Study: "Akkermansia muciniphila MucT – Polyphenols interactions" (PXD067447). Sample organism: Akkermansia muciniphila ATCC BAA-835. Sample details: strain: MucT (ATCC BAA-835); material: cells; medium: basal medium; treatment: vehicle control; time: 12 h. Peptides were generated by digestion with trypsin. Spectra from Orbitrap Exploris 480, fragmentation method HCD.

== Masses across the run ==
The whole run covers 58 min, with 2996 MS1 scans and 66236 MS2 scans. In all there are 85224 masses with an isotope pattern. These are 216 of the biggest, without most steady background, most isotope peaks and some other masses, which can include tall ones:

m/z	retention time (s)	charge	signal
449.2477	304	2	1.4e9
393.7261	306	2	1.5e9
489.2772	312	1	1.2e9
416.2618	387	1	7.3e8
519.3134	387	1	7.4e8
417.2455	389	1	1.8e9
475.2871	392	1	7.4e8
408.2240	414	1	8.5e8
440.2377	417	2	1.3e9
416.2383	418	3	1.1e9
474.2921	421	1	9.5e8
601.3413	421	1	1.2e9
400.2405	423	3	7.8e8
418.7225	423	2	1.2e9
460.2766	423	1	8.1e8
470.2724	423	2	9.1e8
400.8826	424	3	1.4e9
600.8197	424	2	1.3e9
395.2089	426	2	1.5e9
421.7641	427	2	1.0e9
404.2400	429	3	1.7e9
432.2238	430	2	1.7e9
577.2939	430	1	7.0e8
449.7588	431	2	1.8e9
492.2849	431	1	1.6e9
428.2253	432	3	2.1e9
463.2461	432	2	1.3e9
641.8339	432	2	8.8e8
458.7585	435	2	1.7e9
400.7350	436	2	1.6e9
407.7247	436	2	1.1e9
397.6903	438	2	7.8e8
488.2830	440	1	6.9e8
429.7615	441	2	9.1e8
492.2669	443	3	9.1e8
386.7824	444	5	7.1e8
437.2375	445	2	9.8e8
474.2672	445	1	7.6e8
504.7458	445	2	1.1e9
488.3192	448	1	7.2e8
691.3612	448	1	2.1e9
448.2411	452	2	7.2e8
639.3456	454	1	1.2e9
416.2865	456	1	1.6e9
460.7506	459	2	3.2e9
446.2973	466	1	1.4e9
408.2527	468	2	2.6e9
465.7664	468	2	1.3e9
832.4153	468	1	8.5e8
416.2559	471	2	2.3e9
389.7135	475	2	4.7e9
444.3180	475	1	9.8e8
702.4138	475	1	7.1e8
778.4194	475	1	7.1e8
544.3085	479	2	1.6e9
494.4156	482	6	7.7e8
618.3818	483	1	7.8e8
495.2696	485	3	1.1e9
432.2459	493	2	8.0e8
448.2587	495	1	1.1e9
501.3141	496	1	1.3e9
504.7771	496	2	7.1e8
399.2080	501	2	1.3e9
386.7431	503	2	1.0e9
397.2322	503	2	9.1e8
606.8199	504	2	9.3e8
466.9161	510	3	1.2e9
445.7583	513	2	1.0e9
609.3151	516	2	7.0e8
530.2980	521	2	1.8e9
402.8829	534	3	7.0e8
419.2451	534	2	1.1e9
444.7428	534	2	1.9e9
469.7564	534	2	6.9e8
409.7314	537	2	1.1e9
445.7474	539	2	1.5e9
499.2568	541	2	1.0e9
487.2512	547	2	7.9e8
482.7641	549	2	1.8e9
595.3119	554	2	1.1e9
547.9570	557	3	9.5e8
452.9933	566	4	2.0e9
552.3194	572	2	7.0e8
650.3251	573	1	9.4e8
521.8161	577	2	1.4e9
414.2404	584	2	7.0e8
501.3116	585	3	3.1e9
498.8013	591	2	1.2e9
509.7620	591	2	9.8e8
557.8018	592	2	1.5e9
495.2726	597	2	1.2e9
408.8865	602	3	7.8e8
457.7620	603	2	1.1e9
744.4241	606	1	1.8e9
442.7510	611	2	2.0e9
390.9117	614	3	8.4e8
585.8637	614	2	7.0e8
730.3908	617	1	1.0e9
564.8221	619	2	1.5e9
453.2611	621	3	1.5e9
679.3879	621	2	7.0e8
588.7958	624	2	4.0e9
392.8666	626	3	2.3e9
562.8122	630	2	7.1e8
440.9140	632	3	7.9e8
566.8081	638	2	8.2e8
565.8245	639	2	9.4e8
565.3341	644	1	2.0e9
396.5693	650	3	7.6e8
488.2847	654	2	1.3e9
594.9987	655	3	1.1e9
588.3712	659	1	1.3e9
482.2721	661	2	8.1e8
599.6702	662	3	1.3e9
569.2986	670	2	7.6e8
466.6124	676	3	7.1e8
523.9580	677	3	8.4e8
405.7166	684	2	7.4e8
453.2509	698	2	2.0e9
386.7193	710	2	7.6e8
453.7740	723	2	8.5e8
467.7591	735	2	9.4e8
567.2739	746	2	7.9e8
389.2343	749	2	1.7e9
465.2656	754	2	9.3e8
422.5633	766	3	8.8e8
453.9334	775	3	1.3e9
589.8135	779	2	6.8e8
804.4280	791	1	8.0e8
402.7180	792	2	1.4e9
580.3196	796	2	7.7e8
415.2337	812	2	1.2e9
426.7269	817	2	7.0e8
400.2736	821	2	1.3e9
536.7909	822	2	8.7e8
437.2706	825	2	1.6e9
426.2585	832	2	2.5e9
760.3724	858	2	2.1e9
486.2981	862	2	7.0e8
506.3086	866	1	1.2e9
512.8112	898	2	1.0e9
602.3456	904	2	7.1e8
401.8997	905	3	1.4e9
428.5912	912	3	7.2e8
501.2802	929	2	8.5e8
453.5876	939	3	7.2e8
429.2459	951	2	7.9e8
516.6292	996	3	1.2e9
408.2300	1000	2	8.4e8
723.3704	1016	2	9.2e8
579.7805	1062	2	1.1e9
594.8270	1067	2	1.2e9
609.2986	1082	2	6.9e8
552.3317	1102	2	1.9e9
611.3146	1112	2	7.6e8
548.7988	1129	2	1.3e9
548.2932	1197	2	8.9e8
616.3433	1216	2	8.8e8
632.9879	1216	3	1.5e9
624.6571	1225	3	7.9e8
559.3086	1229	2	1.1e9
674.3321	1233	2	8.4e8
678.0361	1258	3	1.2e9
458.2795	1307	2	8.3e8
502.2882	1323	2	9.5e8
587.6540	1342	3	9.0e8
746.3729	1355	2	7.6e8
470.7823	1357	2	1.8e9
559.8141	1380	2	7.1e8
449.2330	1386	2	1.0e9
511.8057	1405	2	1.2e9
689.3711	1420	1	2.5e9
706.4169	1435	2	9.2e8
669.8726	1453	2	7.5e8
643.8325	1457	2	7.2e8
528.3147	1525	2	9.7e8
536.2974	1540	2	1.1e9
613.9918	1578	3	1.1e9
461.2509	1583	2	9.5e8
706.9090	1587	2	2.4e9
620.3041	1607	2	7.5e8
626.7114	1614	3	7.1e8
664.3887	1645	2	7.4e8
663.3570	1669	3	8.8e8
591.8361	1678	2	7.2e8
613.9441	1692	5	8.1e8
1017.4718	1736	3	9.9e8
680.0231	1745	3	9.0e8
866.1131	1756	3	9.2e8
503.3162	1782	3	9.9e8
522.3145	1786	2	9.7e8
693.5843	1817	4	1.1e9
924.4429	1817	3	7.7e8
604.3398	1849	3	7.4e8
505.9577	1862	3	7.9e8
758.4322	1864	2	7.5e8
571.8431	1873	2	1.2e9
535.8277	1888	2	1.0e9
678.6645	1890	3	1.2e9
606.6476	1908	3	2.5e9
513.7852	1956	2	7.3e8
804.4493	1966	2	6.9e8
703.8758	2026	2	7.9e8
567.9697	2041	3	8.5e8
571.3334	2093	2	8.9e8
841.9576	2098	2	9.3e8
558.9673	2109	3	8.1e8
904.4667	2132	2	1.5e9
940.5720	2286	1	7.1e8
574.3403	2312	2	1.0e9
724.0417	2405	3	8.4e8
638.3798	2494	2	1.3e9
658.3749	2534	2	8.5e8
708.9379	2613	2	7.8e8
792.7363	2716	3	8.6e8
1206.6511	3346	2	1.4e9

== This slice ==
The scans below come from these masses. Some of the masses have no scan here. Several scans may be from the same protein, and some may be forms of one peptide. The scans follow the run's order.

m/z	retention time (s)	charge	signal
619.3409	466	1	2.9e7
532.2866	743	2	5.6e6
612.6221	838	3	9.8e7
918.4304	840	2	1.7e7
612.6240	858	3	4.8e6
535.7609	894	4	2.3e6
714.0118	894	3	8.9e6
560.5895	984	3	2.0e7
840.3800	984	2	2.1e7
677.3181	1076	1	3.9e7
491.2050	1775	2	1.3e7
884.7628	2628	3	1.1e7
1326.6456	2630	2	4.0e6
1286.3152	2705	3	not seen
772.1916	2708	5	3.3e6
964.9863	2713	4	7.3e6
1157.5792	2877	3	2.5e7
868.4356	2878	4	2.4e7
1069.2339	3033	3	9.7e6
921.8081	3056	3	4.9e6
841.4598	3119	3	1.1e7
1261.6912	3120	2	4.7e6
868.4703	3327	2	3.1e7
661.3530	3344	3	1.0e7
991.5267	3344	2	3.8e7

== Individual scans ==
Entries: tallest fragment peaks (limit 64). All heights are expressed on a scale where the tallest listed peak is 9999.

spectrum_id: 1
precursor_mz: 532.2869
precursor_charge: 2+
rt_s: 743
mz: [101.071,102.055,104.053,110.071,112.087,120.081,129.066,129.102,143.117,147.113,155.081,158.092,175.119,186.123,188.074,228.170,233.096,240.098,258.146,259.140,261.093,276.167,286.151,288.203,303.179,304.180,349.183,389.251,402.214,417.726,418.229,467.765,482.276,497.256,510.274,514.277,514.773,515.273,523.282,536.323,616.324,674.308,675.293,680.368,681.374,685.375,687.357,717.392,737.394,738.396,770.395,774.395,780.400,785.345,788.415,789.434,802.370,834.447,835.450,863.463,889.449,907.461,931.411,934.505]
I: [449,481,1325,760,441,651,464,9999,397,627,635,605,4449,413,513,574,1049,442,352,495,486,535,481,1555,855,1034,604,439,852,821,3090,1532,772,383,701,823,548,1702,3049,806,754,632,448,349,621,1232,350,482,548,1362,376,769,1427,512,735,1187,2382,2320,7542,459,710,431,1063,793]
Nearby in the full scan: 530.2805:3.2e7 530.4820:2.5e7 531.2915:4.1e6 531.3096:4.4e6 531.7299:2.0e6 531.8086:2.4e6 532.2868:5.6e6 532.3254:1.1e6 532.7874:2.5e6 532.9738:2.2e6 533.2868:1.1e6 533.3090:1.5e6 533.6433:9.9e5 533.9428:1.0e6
Candidates:
- EQNRFLTR, probability 0.99
Source protein: NADH dehydrogenase (Quinone) (Amuc_1612, B2ULY8)
Marked peaks:
ion	m/z
y(1)	175.119
y(2)	276.167
y(3)	389.251
y(4)	536.323
y(7)	934.505
y(7)^2	467.765
b(6)	788.415
b(7)	889.449
y(1)-NH3	158.092
y(2)-NH3	259.140
y(6)-NH3	789.434
b(2)-H2O	240.098
b(6)-H2O	770.395
a(1)	102.055
p-H2O^2	523.282
imm. Q	101.071
imm. R-NH3	112.087
imm. F	120.081

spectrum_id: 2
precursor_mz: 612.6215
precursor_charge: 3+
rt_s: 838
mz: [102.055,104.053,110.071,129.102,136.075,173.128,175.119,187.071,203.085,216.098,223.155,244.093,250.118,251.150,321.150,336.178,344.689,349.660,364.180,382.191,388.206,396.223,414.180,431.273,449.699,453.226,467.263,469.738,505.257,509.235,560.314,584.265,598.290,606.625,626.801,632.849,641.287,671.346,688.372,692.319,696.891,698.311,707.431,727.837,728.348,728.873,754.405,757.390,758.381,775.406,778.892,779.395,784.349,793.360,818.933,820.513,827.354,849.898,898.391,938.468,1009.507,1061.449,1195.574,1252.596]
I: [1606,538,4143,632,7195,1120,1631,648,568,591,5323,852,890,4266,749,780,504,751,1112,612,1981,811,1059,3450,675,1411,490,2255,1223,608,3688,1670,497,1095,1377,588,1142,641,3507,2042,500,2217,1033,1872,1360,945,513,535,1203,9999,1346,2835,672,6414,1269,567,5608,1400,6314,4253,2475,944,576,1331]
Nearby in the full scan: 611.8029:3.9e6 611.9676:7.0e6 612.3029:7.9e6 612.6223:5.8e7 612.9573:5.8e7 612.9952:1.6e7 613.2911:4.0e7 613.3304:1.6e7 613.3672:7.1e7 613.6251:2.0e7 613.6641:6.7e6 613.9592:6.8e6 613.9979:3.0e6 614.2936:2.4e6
Candidates:
- HIMAMGGEAYSQEGAKR, probability 0.99
Source protein: NADH dehydrogenase (Quinone) (Amuc_1612, B2ULY8)
Marked peaks:
ion	m/z
y(1)	175.119
y(4)	431.273
y(5)	560.314
y(6)	688.372
y(6)^2	344.689
y(7)	775.406
y(7)^2	388.206
y(8)	938.468
y(8)^2	469.738
y(9)	1009.507
y(9)^2	505.257
y(11)	1195.574
y(11)^2	598.290
y(12)	1252.596
y(12)^2	626.801
y(13)^2	692.319
y(14)^2	727.837
y(15)^2	793.360
y(16)^2	849.898
b(2)	251.150
b(3)	382.191
b(4)	453.226
b(5)	584.265
b(6)	641.287
b(6)^2	321.150
b(7)	698.311
b(7)^2	349.660
b(8)	827.354
b(8)^2	414.180
b(9)	898.391
b(9)^2	449.699
b(10)	1061.449
y(6)-NH3	671.346
y(6)-NH3^2	336.178
y(7)-H2O	757.390
y(7)-NH3	758.381
y(15)-H2O^2	784.349
b(3)-H2O	364.180
a(2)	223.155
p-H2O^3	606.625
internal GE	187.071
internal MA	203.085
internal SQ	216.098
internal GGE	244.093
imm. E	102.055
imm. M	104.053
imm. H	110.071
imm. Y	136.075

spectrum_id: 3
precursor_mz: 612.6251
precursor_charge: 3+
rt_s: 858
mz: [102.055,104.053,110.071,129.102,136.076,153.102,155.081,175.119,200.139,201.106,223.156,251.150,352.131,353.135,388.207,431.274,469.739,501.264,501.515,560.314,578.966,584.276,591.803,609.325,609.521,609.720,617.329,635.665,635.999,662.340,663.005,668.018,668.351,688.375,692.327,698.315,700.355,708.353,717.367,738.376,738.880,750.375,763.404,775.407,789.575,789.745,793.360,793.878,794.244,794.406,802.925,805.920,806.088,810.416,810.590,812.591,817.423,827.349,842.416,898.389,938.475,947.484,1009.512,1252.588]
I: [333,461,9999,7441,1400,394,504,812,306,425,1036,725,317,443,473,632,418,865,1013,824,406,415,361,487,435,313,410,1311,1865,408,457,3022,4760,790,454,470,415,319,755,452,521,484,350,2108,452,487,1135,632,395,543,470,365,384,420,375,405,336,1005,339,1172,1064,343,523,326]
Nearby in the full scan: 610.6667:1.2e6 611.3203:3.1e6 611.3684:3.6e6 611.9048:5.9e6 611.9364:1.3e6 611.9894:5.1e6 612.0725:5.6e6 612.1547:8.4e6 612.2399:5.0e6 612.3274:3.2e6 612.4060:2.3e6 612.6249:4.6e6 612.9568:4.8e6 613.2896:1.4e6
Same precursor as scan 2 and at about the same time. Shared peaks include scan 2's y(7), y(7)^2, y(8), y(8)^2, y(9), y(12), y(13)^2 and y(15)^2.
Candidates:
- HIMAMGGEAYSQEGAKR, probability 0.99
Source protein: NADH dehydrogenase (Quinone) (Amuc_1612, B2ULY8)
Marked peaks:
ion	m/z
y(1)	175.119
y(4)	431.274
y(5)	560.314
y(6)	688.375
y(7)	775.407
y(7)^2	388.207
y(8)	938.475
y(8)^2	469.739
y(9)	1009.512
y(12)	1252.588
y(13)^2	692.327
y(15)^2	793.360
b(2)	251.150
b(5)	584.276
b(7)	698.315
b(8)	827.349
b(9)	898.389
a(2)	223.156
internal AK	200.139
imm. E	102.055
imm. M	104.053
imm. H	110.071
imm. Y	136.076

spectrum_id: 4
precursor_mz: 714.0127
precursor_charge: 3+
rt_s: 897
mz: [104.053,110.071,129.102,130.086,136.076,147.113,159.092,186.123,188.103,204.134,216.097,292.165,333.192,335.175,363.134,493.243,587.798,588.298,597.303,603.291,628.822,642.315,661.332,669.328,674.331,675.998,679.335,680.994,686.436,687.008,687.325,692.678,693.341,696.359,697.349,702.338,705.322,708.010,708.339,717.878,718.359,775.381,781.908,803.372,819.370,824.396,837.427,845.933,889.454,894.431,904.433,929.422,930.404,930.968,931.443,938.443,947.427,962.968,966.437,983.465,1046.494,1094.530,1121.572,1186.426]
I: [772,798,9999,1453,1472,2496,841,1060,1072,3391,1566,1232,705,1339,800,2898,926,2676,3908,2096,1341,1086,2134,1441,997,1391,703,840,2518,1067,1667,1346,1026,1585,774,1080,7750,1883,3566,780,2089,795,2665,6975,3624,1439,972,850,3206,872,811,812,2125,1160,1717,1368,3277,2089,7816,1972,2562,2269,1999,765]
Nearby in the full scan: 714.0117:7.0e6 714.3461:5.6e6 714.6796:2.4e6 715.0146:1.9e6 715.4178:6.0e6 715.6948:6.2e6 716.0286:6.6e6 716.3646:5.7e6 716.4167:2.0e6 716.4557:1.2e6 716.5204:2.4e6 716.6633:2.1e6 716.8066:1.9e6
Candidates:
- VMRTDAEYKVQNPDGTMGK, probability 0.99
Source protein: NADH dehydrogenase (Quinone) (Amuc_1612, B2ULY8)
Marked peaks:
ion	m/z
y(1)	147.113
y(2)	204.134
y(3)	335.175
y(5)	493.243
y(7)	705.322
y(8)	819.370
y(9)	947.427
y(10)	1046.494
y(11)^2	587.798
y(12)^2	669.328
b(5)	603.291
b(6)	674.331
b(7)	803.372
b(8)	966.437
b(9)	1094.530
b(10)^2	597.303
b(11)^2	661.332
b(12)^2	718.359
b(14)^2	824.396
y(1)-H2O	129.102
y(1)-NH3	130.086
y(2)-H2O	186.123
y(9)-H2O	929.422
y(9)-NH3	930.404
b(10)-H2O^2	588.298
b(16)-H2O^2	894.431
a(7)	775.381
a(8)	938.443
p-H2O^3	708.010
p-NH3^3	708.339
internal YK	292.165
imm. M	104.053
imm. Y	136.076

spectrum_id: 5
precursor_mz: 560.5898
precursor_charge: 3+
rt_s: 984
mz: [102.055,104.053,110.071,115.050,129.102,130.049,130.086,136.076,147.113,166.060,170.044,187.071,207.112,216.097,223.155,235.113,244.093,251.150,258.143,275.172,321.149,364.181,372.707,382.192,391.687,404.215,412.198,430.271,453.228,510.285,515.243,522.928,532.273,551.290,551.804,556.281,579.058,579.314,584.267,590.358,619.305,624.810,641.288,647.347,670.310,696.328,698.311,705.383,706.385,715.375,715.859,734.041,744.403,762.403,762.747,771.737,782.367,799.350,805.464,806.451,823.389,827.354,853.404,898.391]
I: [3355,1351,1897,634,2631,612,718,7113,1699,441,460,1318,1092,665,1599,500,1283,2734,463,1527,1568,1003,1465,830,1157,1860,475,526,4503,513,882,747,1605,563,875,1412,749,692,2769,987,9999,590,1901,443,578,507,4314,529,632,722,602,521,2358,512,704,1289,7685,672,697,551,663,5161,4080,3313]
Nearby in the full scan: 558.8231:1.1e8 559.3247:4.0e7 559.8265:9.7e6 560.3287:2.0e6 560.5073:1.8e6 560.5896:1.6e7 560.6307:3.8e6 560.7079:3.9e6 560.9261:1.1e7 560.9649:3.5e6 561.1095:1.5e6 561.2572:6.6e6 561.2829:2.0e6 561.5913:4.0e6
Compared with scan 2, this peptide measures about 156.10 Da lighter. Recurring here: scan 2's b(3), b(4), b(5), b(6), b(6)^2, b(7), b(8) and b(9). Shifted by that mass: scan 2's y(4) to 275.172 (y(3) here), y(5) to 404.215 (y(4) here), y(6) to 532.273 (y(5) here), y(7) to 619.305 (y(6) here), y(8) to 782.367 (y(7) here).
Candidates:
- HIMAMGGEAYSQEGAK, probability 0.99
Source protein: NADH dehydrogenase (Quinone) (Amuc_1612, B2ULY8)
Marked peaks:
ion	m/z
y(1)	147.113
y(3)	275.172
y(4)	404.215
y(5)	532.273
y(6)	619.305
y(7)	782.367
y(7)^2	391.687
y(8)	853.404
b(2)	251.150
b(3)	382.192
b(4)	453.228
b(5)	584.267
b(6)	641.288
b(6)^2	321.149
b(7)	698.311
b(8)	827.354
b(9)	898.391
y(1)-H2O	129.102
y(1)-NH3	130.086
y(3)-NH3	258.143
y(5)-NH3	515.243
b(3)-H2O	364.181
a(2)	223.155
internal GG	115.050
internal GE	187.071
internal SQ	216.097
internal GGE	244.093
imm. E	102.055
imm. M	104.053
imm. H	110.071
imm. Y	136.076

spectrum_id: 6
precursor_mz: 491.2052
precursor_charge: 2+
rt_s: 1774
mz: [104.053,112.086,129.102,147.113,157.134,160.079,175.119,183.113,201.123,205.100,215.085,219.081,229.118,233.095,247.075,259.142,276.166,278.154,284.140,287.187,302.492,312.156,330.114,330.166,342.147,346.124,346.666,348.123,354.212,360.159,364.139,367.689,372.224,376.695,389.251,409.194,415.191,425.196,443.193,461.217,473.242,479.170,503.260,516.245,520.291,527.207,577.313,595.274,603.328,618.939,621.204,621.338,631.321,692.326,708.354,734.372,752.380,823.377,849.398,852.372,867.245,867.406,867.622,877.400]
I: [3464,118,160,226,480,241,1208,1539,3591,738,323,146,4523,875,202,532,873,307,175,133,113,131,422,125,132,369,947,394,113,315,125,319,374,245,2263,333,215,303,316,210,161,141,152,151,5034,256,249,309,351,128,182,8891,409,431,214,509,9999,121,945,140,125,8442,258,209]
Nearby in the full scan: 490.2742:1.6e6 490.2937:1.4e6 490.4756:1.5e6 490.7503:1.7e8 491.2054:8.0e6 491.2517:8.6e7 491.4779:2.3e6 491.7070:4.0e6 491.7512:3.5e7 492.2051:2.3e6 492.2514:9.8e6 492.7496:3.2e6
Candidates:
- EGCPWMMK, probability 0.90
Source protein: NADH dehydrogenase (Quinone) (Amuc_1612, B2ULY8)
Marked peaks:
ion	m/z
y(1)	147.113
y(2)	278.154
y(3)	409.194
y(4)	595.274
y(5)	692.326
y(5)^2	346.666
y(1)-H2O	129.102
imm. M	104.053
Likely also present: LDMTMLTR/2 at m/z 490.75, with y(1) 175.119, b(2) 229.118, y(2) 276.166, b(3) 360.159, y(3) 389.251, y(4) 520.291, y(5) 621.338, y(6) 752.380, y(7) 867.406

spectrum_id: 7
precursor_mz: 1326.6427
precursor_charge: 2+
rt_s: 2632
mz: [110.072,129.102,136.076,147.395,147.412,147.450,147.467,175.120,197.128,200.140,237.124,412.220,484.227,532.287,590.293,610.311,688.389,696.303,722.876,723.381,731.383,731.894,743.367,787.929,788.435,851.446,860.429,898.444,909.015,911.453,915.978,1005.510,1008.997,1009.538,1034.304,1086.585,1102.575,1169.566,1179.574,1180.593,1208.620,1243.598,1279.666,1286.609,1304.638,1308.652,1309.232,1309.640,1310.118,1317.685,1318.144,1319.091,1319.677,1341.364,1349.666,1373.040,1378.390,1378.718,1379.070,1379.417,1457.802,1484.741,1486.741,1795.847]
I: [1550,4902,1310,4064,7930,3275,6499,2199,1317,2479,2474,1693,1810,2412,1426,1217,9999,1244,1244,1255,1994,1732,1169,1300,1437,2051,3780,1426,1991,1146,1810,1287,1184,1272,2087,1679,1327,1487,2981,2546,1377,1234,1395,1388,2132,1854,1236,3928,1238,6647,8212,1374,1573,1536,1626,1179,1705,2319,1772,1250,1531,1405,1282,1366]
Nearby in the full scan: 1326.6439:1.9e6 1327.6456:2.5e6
Candidates:
- GAGAYICGEETALLNSLEGDRPYPR, probability 0.90
Source protein: NADH dehydrogenase (Quinone) (Amuc_1612, B2ULY8)
Marked peaks:
ion	m/z
y(1)	175.120
y(4)	532.287
y(5)	688.389
y(7)	860.429
y(9)	1102.575
y(15)^2	851.446
y(16)^2	915.978
y(18)^2	1008.997
b(14)	1349.666
y(11)-NH3	1286.609
p-NH3^2	1318.144
imm. Y	136.076

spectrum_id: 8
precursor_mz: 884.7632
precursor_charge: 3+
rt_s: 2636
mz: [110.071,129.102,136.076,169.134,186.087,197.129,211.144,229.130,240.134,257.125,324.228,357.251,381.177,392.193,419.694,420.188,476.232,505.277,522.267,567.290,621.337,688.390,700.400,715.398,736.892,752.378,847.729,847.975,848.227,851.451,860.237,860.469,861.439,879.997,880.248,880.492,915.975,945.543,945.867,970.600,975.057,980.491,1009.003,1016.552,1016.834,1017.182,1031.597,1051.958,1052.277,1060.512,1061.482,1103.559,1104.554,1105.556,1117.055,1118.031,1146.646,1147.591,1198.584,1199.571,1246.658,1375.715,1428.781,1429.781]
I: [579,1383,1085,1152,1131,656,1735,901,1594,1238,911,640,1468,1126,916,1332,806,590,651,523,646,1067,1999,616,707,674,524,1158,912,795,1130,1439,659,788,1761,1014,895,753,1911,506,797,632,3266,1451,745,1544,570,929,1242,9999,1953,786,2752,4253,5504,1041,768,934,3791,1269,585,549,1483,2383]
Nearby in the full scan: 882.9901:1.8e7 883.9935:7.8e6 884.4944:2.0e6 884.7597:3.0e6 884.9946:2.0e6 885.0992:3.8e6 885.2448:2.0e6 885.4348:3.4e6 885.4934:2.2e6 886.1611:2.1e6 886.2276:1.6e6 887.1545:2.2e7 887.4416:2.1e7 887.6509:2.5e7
Same neutral mass as scan 7, at another charge and at about the same time. Shared peaks include that scan's y(5), y(15)^2, y(16)^2 and y(18)^2.
Candidates:
- GAGAYICGEETALLNSLEGDRPYPR, probability 0.90
Source protein: NADH dehydrogenase (Quinone) (Amuc_1612, B2ULY8)
Marked peaks:
ion	m/z
y(5)	688.390
y(15)^2	851.451
y(16)^2	915.975
y(17)^2	980.491
y(18)^2	1009.003
y(19)^2	1060.512
y(20)^2	1117.055
y(21)^2	1198.584
b(3)	186.087
b(4)	257.125
b(5)	420.188
a(4)	229.130
a(5)	392.193
imm. Y	136.076

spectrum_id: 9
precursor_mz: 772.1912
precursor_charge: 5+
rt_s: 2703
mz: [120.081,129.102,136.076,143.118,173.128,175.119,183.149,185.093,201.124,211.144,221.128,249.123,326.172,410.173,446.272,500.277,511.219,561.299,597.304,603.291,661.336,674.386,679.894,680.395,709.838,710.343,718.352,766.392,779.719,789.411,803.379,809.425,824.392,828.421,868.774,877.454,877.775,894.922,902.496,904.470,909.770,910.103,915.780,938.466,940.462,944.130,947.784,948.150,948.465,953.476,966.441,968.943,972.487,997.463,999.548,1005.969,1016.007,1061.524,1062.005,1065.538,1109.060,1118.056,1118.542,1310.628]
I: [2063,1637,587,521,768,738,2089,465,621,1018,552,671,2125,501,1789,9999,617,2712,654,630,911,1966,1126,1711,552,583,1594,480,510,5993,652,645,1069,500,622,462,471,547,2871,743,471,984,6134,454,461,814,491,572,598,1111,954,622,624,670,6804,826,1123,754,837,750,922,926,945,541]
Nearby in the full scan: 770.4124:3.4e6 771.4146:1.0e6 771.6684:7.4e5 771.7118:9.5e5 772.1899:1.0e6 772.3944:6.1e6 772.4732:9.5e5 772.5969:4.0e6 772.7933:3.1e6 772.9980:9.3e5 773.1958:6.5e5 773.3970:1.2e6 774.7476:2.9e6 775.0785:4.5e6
Against scan 4, the neutral mass is about 1716.90 Da heavier. Shared peaks include that scan's b(5), b(7), b(8), b(10)^2, b(11)^2, b(12)^2 and b(14)^2.
Candidates:
- VMRTDAEYKVQNPDGTMGKITFFDIPLDLDSIAR, probability 0.99
Source protein: NADH dehydrogenase (Quinone) (Amuc_1612, B2ULY8)
Marked peaks:
ion	m/z
y(1)	175.119
y(4)	446.272
y(5)	561.299
y(6)	674.386
y(7)	789.411
y(8)	902.496
y(9)	999.548
y(9)^2	500.277
b(5)	603.291
b(7)	803.379
b(8)	966.441
b(10)^2	597.304
b(11)^2	661.336
b(12)^2	718.352
b(14)^2	824.392
b(17)^2	968.943
b(18)^2	997.463
b(19)^2	1061.524
b(20)^2	1118.056
b(22)^3	828.421
b(24)^3	915.780
b(25)^3	953.476
b(12)-NH3^2	709.838
b(16)-NH3^2	894.922
b(20)-H2O^2	1109.060
internal SI-CO	173.128
internal IP-CO	183.149
internal SI	201.124
internal IP	211.144
internal TF-CO	221.128
internal TF	249.123
internal DIP	326.172
internal FFD	410.173
internal TFFD	511.219
imm. F	120.081
imm. Y	136.076
b(12)-NH3^2 isotope	710.343

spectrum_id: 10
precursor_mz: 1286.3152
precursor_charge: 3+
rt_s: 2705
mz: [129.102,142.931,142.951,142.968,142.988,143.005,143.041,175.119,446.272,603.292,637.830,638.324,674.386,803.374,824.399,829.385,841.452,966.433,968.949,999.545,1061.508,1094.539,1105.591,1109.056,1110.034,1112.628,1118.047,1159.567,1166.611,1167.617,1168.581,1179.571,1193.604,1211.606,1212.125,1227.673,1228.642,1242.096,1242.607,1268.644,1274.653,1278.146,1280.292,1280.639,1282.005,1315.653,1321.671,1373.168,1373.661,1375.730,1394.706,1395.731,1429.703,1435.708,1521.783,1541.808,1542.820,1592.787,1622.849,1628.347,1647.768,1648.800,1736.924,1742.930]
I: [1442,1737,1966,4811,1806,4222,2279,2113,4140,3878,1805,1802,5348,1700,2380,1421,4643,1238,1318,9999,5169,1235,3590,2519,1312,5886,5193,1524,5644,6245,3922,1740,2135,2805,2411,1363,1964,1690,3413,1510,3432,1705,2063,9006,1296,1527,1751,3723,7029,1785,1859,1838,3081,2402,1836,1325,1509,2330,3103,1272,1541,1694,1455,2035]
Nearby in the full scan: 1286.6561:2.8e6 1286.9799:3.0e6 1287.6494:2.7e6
Same neutral mass as scan 9, at another charge and at about the same time. Shared peaks include scan 9's b(14)^2, b(17)^2, b(19)^2, b(20)^2, y(1), y(4), y(6) and y(9).
Candidates:
- VMRTDAEYKVQNPDGTMGKITFFDIPLDLDSIAR, probability 0.99
Source protein: NADH dehydrogenase (Quinone) (Amuc_1612, B2ULY8)
Marked peaks:
ion	m/z
y(1)	175.119
y(4)	446.272
y(6)	674.386
y(9)	999.545
y(10)	1112.628
y(11)	1227.673
y(13)	1521.783
y(14)	1622.849
y(20)^2	1105.591
y(22)^2	1211.606
y(23)^2	1268.644
b(5)	603.292
b(7)	803.374
b(8)	966.433
b(9)	1094.539
b(10)	1193.604
b(11)	1321.671
b(12)	1435.708
b(14)	1647.768
b(14)^2	824.399
b(17)^2	968.949
b(19)^2	1061.508
b(20)^2	1118.047
b(21)^2	1168.581
b(22)^2	1242.096
b(23)^2	1315.653
b(24)^2	1373.168
b(25)^2	1429.703
b(29)^2	1648.800
b(20)-H2O^2	1109.056
b(21)-H2O^2	1159.567
p-H2O^3	1280.292
p-NH3^3	1280.639
b(22)^2 isotope	1242.607
b(24)^2 isotope	1373.661

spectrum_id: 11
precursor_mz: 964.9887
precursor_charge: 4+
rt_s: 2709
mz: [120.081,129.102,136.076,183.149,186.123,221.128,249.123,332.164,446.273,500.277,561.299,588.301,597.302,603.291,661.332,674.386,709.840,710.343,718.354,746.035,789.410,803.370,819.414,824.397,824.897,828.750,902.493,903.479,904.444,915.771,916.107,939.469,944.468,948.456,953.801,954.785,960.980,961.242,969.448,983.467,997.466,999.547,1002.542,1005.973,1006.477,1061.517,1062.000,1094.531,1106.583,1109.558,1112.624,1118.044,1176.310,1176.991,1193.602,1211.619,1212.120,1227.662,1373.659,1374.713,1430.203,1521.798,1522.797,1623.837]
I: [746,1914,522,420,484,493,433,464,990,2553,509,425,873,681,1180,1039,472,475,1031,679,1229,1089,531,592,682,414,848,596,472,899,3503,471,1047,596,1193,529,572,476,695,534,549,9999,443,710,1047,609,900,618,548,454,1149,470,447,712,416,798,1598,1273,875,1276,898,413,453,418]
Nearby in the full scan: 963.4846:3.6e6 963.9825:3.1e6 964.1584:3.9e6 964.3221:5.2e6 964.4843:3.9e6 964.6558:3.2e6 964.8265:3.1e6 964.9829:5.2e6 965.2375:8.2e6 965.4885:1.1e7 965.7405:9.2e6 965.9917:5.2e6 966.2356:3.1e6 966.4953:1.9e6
Same neutral mass as scan 10, in a different charge state and at about the same time. Recurring here: that scan's b(20)^2, y(4), y(6), y(9), y(10), y(11), y(13) and y(22)^2.
Candidates:
- VMRTDAEYKVQNPDGTMGKITFFDIPLDLDSIAR, probability 0.99
Source protein: NADH dehydrogenase (Quinone) (Amuc_1612, B2ULY8)
Marked peaks:
ion	m/z
y(4)	446.273
y(5)	561.299
y(6)	674.386
y(7)	789.410
y(8)	902.493
y(9)	999.547
y(9)^2	500.277
y(10)	1112.624
y(11)	1227.662
y(12)	1374.713
y(13)	1521.798
y(22)^2	1211.619
b(5)	603.291
b(7)	803.370
b(9)	1094.531
b(10)	1193.602
b(10)^2	597.302
b(11)^2	661.332
b(12)^2	718.354
b(14)^2	824.397
b(18)^2	997.466
b(19)^2	1061.517
b(20)^2	1118.044
b(24)^3	915.771
b(10)-H2O^2	588.301
b(12)-NH3^2	709.840
internal GK	186.123
internal TF-CO	221.128
internal TF	249.123
imm. F	120.081
imm. Y	136.076
b(12)-NH3^2 isotope	710.343
b(14)^2 isotope	824.897
y(22)^2 isotope	1212.120
y(13) isotope	1522.797

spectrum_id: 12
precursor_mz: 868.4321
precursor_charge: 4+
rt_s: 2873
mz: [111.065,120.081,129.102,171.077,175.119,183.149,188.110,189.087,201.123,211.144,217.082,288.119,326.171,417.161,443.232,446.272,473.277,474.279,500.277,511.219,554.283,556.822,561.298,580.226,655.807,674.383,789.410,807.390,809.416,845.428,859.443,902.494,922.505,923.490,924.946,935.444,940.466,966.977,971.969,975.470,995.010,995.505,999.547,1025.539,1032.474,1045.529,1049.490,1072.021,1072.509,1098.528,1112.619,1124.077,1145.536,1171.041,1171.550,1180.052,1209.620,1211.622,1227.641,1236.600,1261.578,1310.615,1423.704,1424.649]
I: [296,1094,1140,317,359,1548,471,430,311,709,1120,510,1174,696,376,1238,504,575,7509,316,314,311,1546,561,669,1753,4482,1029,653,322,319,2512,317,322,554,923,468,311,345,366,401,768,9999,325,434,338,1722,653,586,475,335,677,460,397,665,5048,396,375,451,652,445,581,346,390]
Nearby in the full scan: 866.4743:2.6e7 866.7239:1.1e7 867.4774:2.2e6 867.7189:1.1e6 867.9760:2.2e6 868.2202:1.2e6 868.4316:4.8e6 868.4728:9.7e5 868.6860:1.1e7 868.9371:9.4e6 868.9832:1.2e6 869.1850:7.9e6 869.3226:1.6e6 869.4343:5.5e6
Against scan 9, this peptide measures about 386.22 Da lighter. The peaks in common include scan 9's y(1), y(4), y(5), y(6), y(7), y(8), y(9) and y(9)^2. Moved by the same mass, divided by the ion's charge: that scan's b(7) to 417.161 (b(4) here), b(8) to 580.226 (b(5) here), b(20)^2 to 924.946 (b(17)^2 here).
Candidates:
- TDAEYKVQNPDGTMGKITFFDIPLDLDSIAR, probability 0.99
Source protein: NADH dehydrogenase (Quinone) (Amuc_1612, B2ULY8)
Marked peaks:
ion	m/z
y(1)	175.119
y(4)	446.272
y(5)	561.298
y(6)	674.383
y(7)	789.410
y(8)	902.494
y(9)	999.547
y(9)^2	500.277
y(10)^2	556.822
y(22)^2	1211.622
b(2)	217.082
b(3)	288.119
b(4)	417.161
b(5)	580.226
b(7)	807.390
b(8)	935.444
b(9)	1049.490
b(11)	1261.578
b(17)^2	924.946
b(18)^2	975.470
b(21)^2	1180.052
b(22)^2	1236.600
y(8)-NH3^2	443.232
b(9)-NH3	1032.474
b(21)-H2O^2	1171.041
a(2)	189.087
internal IP-CO	183.149
internal SI	201.123
internal IP	211.144
internal DIP	326.171
internal TFFD	511.219
internal PLDLD	554.283
imm. F	120.081
b(21)-H2O^2 isotope	1171.550

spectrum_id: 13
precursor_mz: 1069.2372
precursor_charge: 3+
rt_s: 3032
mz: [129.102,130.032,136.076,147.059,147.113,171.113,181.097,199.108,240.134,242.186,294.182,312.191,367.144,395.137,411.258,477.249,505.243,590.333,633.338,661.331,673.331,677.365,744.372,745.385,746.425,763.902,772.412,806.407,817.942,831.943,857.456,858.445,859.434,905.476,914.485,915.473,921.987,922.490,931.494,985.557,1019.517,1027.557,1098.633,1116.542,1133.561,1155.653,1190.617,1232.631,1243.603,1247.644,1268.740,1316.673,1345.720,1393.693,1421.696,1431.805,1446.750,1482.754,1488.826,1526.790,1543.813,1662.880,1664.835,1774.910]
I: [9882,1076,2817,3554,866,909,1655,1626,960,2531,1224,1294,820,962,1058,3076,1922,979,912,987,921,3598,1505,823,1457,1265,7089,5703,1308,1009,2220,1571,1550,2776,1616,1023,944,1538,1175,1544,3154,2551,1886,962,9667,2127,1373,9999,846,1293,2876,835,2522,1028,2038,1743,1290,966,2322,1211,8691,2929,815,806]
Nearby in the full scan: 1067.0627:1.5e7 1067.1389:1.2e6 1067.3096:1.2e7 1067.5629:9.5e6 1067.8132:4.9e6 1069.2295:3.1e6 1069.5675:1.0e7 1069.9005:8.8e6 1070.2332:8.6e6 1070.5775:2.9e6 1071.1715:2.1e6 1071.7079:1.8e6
Candidates:
- IKPPYFPAAIGLYGC[+71.0371]PTIVNNVESLCQVK, probability 0.90
Source protein: NADH dehydrogenase (Quinone) (Amuc_1612, B2ULY8)
Marked peaks:
ion	m/z
y(1)	147.113
y(4)	477.249
y(5)	590.333
y(6)	677.365
y(7)	806.407
y(8)	905.476
y(9)	1019.517
y(10)	1133.561
y(11)	1232.631
y(12)	1345.720
y(13)	1446.750
y(14)	1543.813
y(14)^2	772.412
y(15)^2	859.434
y(27)^2	1482.754
b(2)	242.186
b(6)	746.425
b(9)	985.557
b(10)	1098.633
b(11)	1155.653
b(12)	1268.740
b(13)	1431.805
b(14)	1488.826
b(15)	1662.880
b(15)^2	831.943
y(1)-H2O	129.102
y(10)-NH3	1116.542
y(14)-NH3	1526.790
y(14)-NH3^2	763.902
b(17)-H2O^2	921.987
internal IG	171.113
internal PT-H2O	181.097
internal PT	199.108
internal PAA	240.134
internal PTI-H2O	294.182
internal PTI	312.191
internal YGC[+71.0371]	395.137
internal PTIV	411.258
internal PPYF	505.243
internal PPYFPA	673.331
imm. Y	136.076
b(17)-H2O^2 isotope	922.490

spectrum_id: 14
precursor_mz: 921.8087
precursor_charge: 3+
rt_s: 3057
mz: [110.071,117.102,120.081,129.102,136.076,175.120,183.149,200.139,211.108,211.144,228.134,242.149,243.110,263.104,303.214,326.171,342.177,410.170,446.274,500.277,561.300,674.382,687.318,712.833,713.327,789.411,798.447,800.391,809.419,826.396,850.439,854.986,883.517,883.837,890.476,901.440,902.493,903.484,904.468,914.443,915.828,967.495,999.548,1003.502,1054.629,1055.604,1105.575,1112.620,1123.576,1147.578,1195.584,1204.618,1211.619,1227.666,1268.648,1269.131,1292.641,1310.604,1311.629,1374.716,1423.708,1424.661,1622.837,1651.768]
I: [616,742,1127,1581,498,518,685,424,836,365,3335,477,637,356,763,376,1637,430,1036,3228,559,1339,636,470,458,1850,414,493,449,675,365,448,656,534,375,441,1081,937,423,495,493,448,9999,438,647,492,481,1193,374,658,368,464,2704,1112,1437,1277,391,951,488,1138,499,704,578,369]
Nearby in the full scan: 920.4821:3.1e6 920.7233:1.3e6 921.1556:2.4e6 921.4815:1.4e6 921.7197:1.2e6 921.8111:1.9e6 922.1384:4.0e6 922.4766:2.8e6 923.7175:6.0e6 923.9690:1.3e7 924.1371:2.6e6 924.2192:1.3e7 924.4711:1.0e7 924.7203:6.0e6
Relative to scan 12, this peptide measures about 707.30 Da lighter. Shared peaks include scan 12's y(4), y(5), y(6), y(7), y(8), y(9), y(9)^2 and y(22)^2. Shifted by that mass, divided by the ion's charge: that scan's b(21)^2 to 826.396 (b(15)^2 here).
Candidates:
- VQNPDGTMGKITFFDIPLDLDSIAR, probability 0.99
Source protein: NADH dehydrogenase (Quinone) (Amuc_1612, B2ULY8)
Marked peaks:
ion	m/z
y(1)	175.120
y(4)	446.274
y(5)	561.300
y(6)	674.382
y(7)	789.411
y(8)	902.493
y(9)	999.548
y(9)^2	500.277
y(10)	1112.620
y(11)	1227.666
y(12)	1374.716
y(14)	1622.837
y(20)^2	1105.575
y(22)^2	1211.619
y(23)^2	1268.648
b(2)	228.134
b(3)	342.177
b(15)	1651.768
b(15)^2	826.396
b(2)-NH3	211.108
b(11)-H2O	1123.576
a(2)	200.139
internal IP-CO	183.149
internal IP	211.144
internal QN	243.110
internal FD	263.104
internal DIP	326.171
internal FFD	410.170
imm. F	120.081

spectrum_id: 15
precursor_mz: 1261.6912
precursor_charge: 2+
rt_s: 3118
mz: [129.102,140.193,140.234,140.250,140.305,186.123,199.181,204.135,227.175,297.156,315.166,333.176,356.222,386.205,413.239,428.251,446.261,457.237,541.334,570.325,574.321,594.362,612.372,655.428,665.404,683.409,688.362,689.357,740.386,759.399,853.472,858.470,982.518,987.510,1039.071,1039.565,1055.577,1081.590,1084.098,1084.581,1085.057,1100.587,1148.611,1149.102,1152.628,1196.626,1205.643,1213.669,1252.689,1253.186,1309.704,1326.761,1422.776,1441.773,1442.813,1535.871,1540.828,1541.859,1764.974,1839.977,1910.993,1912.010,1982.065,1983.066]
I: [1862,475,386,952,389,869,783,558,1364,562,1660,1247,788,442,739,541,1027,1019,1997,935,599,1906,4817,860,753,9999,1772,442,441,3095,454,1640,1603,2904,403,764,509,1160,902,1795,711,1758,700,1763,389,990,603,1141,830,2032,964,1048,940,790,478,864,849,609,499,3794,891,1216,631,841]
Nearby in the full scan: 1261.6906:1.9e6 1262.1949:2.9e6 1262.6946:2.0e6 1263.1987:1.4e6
Candidates:
- ILEGKAAPSDVDLLIEVANQIEGK, probability 0.99
Source protein: NADH dehydrogenase (Quinone) (Amuc_1612, B2ULY8)
Marked peaks:
ion	m/z
y(2)	204.135
y(3)	333.176
y(4)	446.261
y(5)	574.321
y(6)	688.362
y(7)	759.399
y(8)	858.470
y(9)	987.510
y(10)	1100.587
y(11)	1213.669
y(12)	1326.761
y(13)	1441.773
y(14)	1540.828
y(17)	1839.977
y(18)	1910.993
y(19)	1982.065
y(20)^2	1055.577
y(21)^2	1084.098
y(22)^2	1148.611
b(2)	227.175
b(3)	356.222
b(4)	413.239
b(5)	541.334
b(6)	612.372
b(7)	683.409
b(10)	982.518
b(11)	1081.590
b(12)	1196.626
b(13)	1309.704
b(14)	1422.776
b(15)	1535.871
b(20)^2	1039.071
y(1)-H2O	129.102
y(2)-H2O	186.123
y(3)-H2O	315.166
y(4)-H2O	428.251
b(6)-H2O	594.362
b(7)-H2O	665.404
a(2)	199.181
p-H2O^2	1252.689
p-NH3^2	1253.186
internal EGKA	386.205
b(20)^2 isotope	1039.565
y(18) isotope	1912.010
y(19) isotope	1983.066

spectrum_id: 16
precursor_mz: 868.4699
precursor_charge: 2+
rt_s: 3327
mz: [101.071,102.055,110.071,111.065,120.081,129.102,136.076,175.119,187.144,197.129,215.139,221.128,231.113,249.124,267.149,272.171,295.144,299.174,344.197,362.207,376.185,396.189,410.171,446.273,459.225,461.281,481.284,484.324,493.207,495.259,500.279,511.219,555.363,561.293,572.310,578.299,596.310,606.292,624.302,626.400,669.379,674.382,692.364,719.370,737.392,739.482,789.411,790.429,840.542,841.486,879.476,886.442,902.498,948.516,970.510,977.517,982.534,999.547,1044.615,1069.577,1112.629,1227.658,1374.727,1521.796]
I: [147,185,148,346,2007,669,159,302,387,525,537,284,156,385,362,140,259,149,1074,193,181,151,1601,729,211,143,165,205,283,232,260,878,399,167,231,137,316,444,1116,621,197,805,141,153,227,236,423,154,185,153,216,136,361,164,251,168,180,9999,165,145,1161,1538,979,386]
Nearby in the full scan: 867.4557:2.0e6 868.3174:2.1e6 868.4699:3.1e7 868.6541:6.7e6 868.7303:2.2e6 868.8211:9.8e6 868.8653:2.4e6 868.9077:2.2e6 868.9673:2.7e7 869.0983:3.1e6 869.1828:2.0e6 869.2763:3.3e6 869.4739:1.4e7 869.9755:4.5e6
Compared with scan 14, the neutral mass is about 1027.48 Da lighter. Recurring here: scan 14's y(6), y(7), y(8), y(9), y(9)^2, y(10), y(11) and y(12). Moved by the same mass: scan 14's b(15) to 624.302 (b(5) here).
Candidates:
- ITFFDIPLDLDSIAR, probability 0.99
Source protein: NADH dehydrogenase (Quinone) (Amuc_1612, B2ULY8)
Marked peaks:
ion	m/z
y(1)	175.119
y(4)	446.273
y(6)	674.382
y(7)	789.411
y(8)	902.498
y(9)	999.547
y(9)^2	500.279
y(10)	1112.629
y(11)	1227.658
y(12)	1374.727
y(13)	1521.796
b(2)	215.139
b(3)	362.207
b(5)	624.302
b(6)	737.392
b(2)-H2O	197.129
b(3)-H2O	344.197
b(5)-H2O	606.292
b(6)-H2O	719.370
a(2)	187.144
a(5)	596.310
internal TF-CO	221.128
internal TF-H2O	231.113
internal TF	249.124
internal FF-CO	267.149
internal FF	295.144
internal FDI	376.185
internal TFF	396.189
internal FFD	410.171
internal TFFD	511.219
imm. F	120.081

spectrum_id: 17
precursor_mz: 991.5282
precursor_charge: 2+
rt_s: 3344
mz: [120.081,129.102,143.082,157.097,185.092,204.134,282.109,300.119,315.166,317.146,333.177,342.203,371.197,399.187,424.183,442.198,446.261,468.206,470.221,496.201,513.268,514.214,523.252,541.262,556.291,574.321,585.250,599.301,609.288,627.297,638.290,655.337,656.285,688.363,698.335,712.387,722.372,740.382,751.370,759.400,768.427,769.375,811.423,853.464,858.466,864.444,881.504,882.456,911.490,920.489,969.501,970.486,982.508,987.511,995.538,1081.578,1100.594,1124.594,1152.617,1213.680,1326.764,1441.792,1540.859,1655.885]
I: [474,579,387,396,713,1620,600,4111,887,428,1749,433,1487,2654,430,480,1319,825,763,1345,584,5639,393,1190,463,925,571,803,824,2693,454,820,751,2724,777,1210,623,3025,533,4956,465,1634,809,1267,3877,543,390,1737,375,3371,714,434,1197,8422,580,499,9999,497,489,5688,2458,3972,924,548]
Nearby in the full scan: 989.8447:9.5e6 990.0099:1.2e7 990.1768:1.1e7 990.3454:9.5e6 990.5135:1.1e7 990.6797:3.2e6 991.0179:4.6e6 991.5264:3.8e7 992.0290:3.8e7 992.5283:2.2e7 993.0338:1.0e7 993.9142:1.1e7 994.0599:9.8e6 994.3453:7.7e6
Relative to scan 15, this peptide measures about 540.33 Da lighter. Recurring here: scan 15's y(7), y(8), y(9), y(10), y(11), y(12), y(13) and y(14). Shifted by that mass: that scan's b(7) to 143.082 (b(2) here), b(10) to 442.198 (b(5) here), b(11) to 541.262 (b(6) here), b(12) to 656.285 (b(7) here), b(13) to 769.375 (b(8) here).
Candidates:
- AAPSDVDLLIEVANQIEGK, probability 0.99
Source protein: NADH dehydrogenase (Quinone) (Amuc_1612, B2ULY8)
Marked peaks:
ion	m/z
y(2)	204.134
y(3)	333.177
y(4)	446.261
y(5)	574.321
y(6)	688.363
y(7)	759.400
y(8)	858.466
y(9)	987.511
y(10)	1100.594
y(11)	1213.680
y(12)	1326.764
y(13)	1441.792
y(14)	1540.859
y(15)	1655.885
y(17)^2	920.489
b(2)	143.082
b(5)	442.198
b(6)	541.262
b(7)	656.285
b(8)	769.375
b(9)	882.456
b(10)	995.538
y(1)-H2O	129.102
y(3)-H2O	315.166
y(9)-H2O	969.501
y(9)-NH3	970.486
y(13)-H2O^2	712.387
y(17)-H2O^2	911.490
b(5)-H2O	424.183
b(6)-H2O	523.252
b(8)-H2O	751.370
b(9)-H2O	864.444
a(6)	513.268
internal PS-CO	157.097
internal PS	185.092
internal PSD-H2O	282.109
internal PSD	300.119
internal DLL	342.203
internal PSDV	399.187
internal PSDVD	514.214
internal PSDVDL	627.297

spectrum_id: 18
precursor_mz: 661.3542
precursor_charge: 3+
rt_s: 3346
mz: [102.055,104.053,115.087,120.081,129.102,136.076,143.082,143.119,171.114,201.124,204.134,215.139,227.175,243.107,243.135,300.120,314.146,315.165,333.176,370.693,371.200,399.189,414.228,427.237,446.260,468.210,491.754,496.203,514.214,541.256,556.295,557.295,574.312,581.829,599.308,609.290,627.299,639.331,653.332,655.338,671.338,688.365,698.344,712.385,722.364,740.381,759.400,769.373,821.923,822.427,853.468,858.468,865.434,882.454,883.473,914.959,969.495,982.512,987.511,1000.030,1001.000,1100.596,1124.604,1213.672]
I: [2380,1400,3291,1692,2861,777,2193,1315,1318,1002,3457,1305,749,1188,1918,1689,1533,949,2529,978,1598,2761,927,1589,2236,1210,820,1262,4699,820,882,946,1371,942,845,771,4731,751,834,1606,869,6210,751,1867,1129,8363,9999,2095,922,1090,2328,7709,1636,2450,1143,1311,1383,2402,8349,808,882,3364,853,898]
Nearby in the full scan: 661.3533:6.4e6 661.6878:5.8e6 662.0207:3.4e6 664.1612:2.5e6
The same neutral mass as scan 17, in a different charge state and at about the same time. Recurring here: scan 17's y(3), y(4), y(6), y(7), y(8), y(9), y(10) and y(11).
Candidates:
- AAPSDVDLLIEVANQIEGK, probability 0.99
Source protein: NADH dehydrogenase (Quinone) (Amuc_1612, B2ULY8)
Marked peaks:
ion	m/z
y(2)	204.134
y(3)	333.176
y(4)	446.260
y(6)	688.365
y(7)	759.400
y(8)	858.468
y(9)	987.511
y(10)	1100.596
y(11)	1213.672
b(2)	143.082
b(6)	541.256
b(8)	769.373
b(9)	882.454
y(1)-H2O	129.102
y(3)-H2O	315.165
y(5)-NH3	557.295
y(6)-NH3	671.338
y(7)-H2O^2	371.200
y(9)-H2O	969.495
a(2)	115.087
internal VA-CO	143.119
internal VA	171.114
internal IE-CO	215.139
internal LL	227.175
internal NQ	243.107
internal IE	243.135
internal PSD	300.120
internal ANQ	314.146
internal PSDV	399.189
internal PSDVD	514.214
internal PSDVDL	627.299
imm. E	102.055

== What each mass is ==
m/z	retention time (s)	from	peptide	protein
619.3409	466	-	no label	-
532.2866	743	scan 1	EQNRFLTR	NADH dehydrogenase (Quinone) (B2ULY8)
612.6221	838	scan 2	HIMAMGGEAYSQEGAKR	NADH dehydrogenase (Quinone) (B2ULY8)
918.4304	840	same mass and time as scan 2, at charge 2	HIMAMGGEAYSQEGAKR	NADH dehydrogenase (Quinone) (B2ULY8)
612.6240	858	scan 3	HIMAMGGEAYSQEGAKR	NADH dehydrogenase (Quinone) (B2ULY8)
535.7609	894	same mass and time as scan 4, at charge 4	VMRTDAEYKVQNPDGTMGK	NADH dehydrogenase (Quinone) (B2ULY8)
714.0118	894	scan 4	VMRTDAEYKVQNPDGTMGK	NADH dehydrogenase (Quinone) (B2ULY8)
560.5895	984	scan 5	HIMAMGGEAYSQEGAK	NADH dehydrogenase (Quinone) (B2ULY8)
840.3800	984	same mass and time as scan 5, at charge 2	HIMAMGGEAYSQEGAK	NADH dehydrogenase (Quinone) (B2ULY8)
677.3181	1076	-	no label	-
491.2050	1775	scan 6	EGCPWMMK	NADH dehydrogenase (Quinone) (B2ULY8)
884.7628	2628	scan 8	GAGAYICGEETALLNSLEGDRPYPR	NADH dehydrogenase (Quinone) (B2ULY8)
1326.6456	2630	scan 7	GAGAYICGEETALLNSLEGDRPYPR	NADH dehydrogenase (Quinone) (B2ULY8)
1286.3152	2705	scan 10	VMRTDAEYKVQNPDGTMGKITFFDIPLDLDSIAR	NADH dehydrogenase (Quinone) (B2ULY8)
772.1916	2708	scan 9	VMRTDAEYKVQNPDGTMGKITFFDIPLDLDSIAR	NADH dehydrogenase (Quinone) (B2ULY8)
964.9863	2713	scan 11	VMRTDAEYKVQNPDGTMGKITFFDIPLDLDSIAR	NADH dehydrogenase (Quinone) (B2ULY8)
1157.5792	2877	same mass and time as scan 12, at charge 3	TDAEYKVQNPDGTMGKITFFDIPLDLDSIAR	NADH dehydrogenase (Quinone) (B2ULY8)
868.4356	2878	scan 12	TDAEYKVQNPDGTMGKITFFDIPLDLDSIAR	NADH dehydrogenase (Quinone) (B2ULY8)
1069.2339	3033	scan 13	IKPPYFPAAIGLYGC[+71.0371]PTIVNNVESLCQVK	NADH dehydrogenase (Quinone) (B2ULY8)
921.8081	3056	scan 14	VQNPDGTMGKITFFDIPLDLDSIAR	NADH dehydrogenase (Quinone) (B2ULY8)
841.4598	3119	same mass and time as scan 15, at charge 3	ILEGKAAPSDVDLLIEVANQIEGK	NADH dehydrogenase (Quinone) (B2ULY8)
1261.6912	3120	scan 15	ILEGKAAPSDVDLLIEVANQIEGK	NADH dehydrogenase (Quinone) (B2ULY8)
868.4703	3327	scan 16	ITFFDIPLDLDSIAR	NADH dehydrogenase (Quinone) (B2ULY8)
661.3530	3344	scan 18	AAPSDVDLLIEVANQIEGK	NADH dehydrogenase (Quinone) (B2ULY8)
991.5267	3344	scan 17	AAPSDVDLLIEVANQIEGK	NADH dehydrogenase (Quinone) (B2ULY8)

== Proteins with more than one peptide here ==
- Scans 1, 2, 3, 4, 5, 6, 7, 8, 9, 10, 11, 12, 13, 14, 15, 16, 17 and 18: 13 peptides of NADH dehydrogenase (Quinone) (Amuc_1612, B2ULY8). These scans cover residues 178-248, 305-338, 381-388, 393-416 and 459-466 of its 466 residues.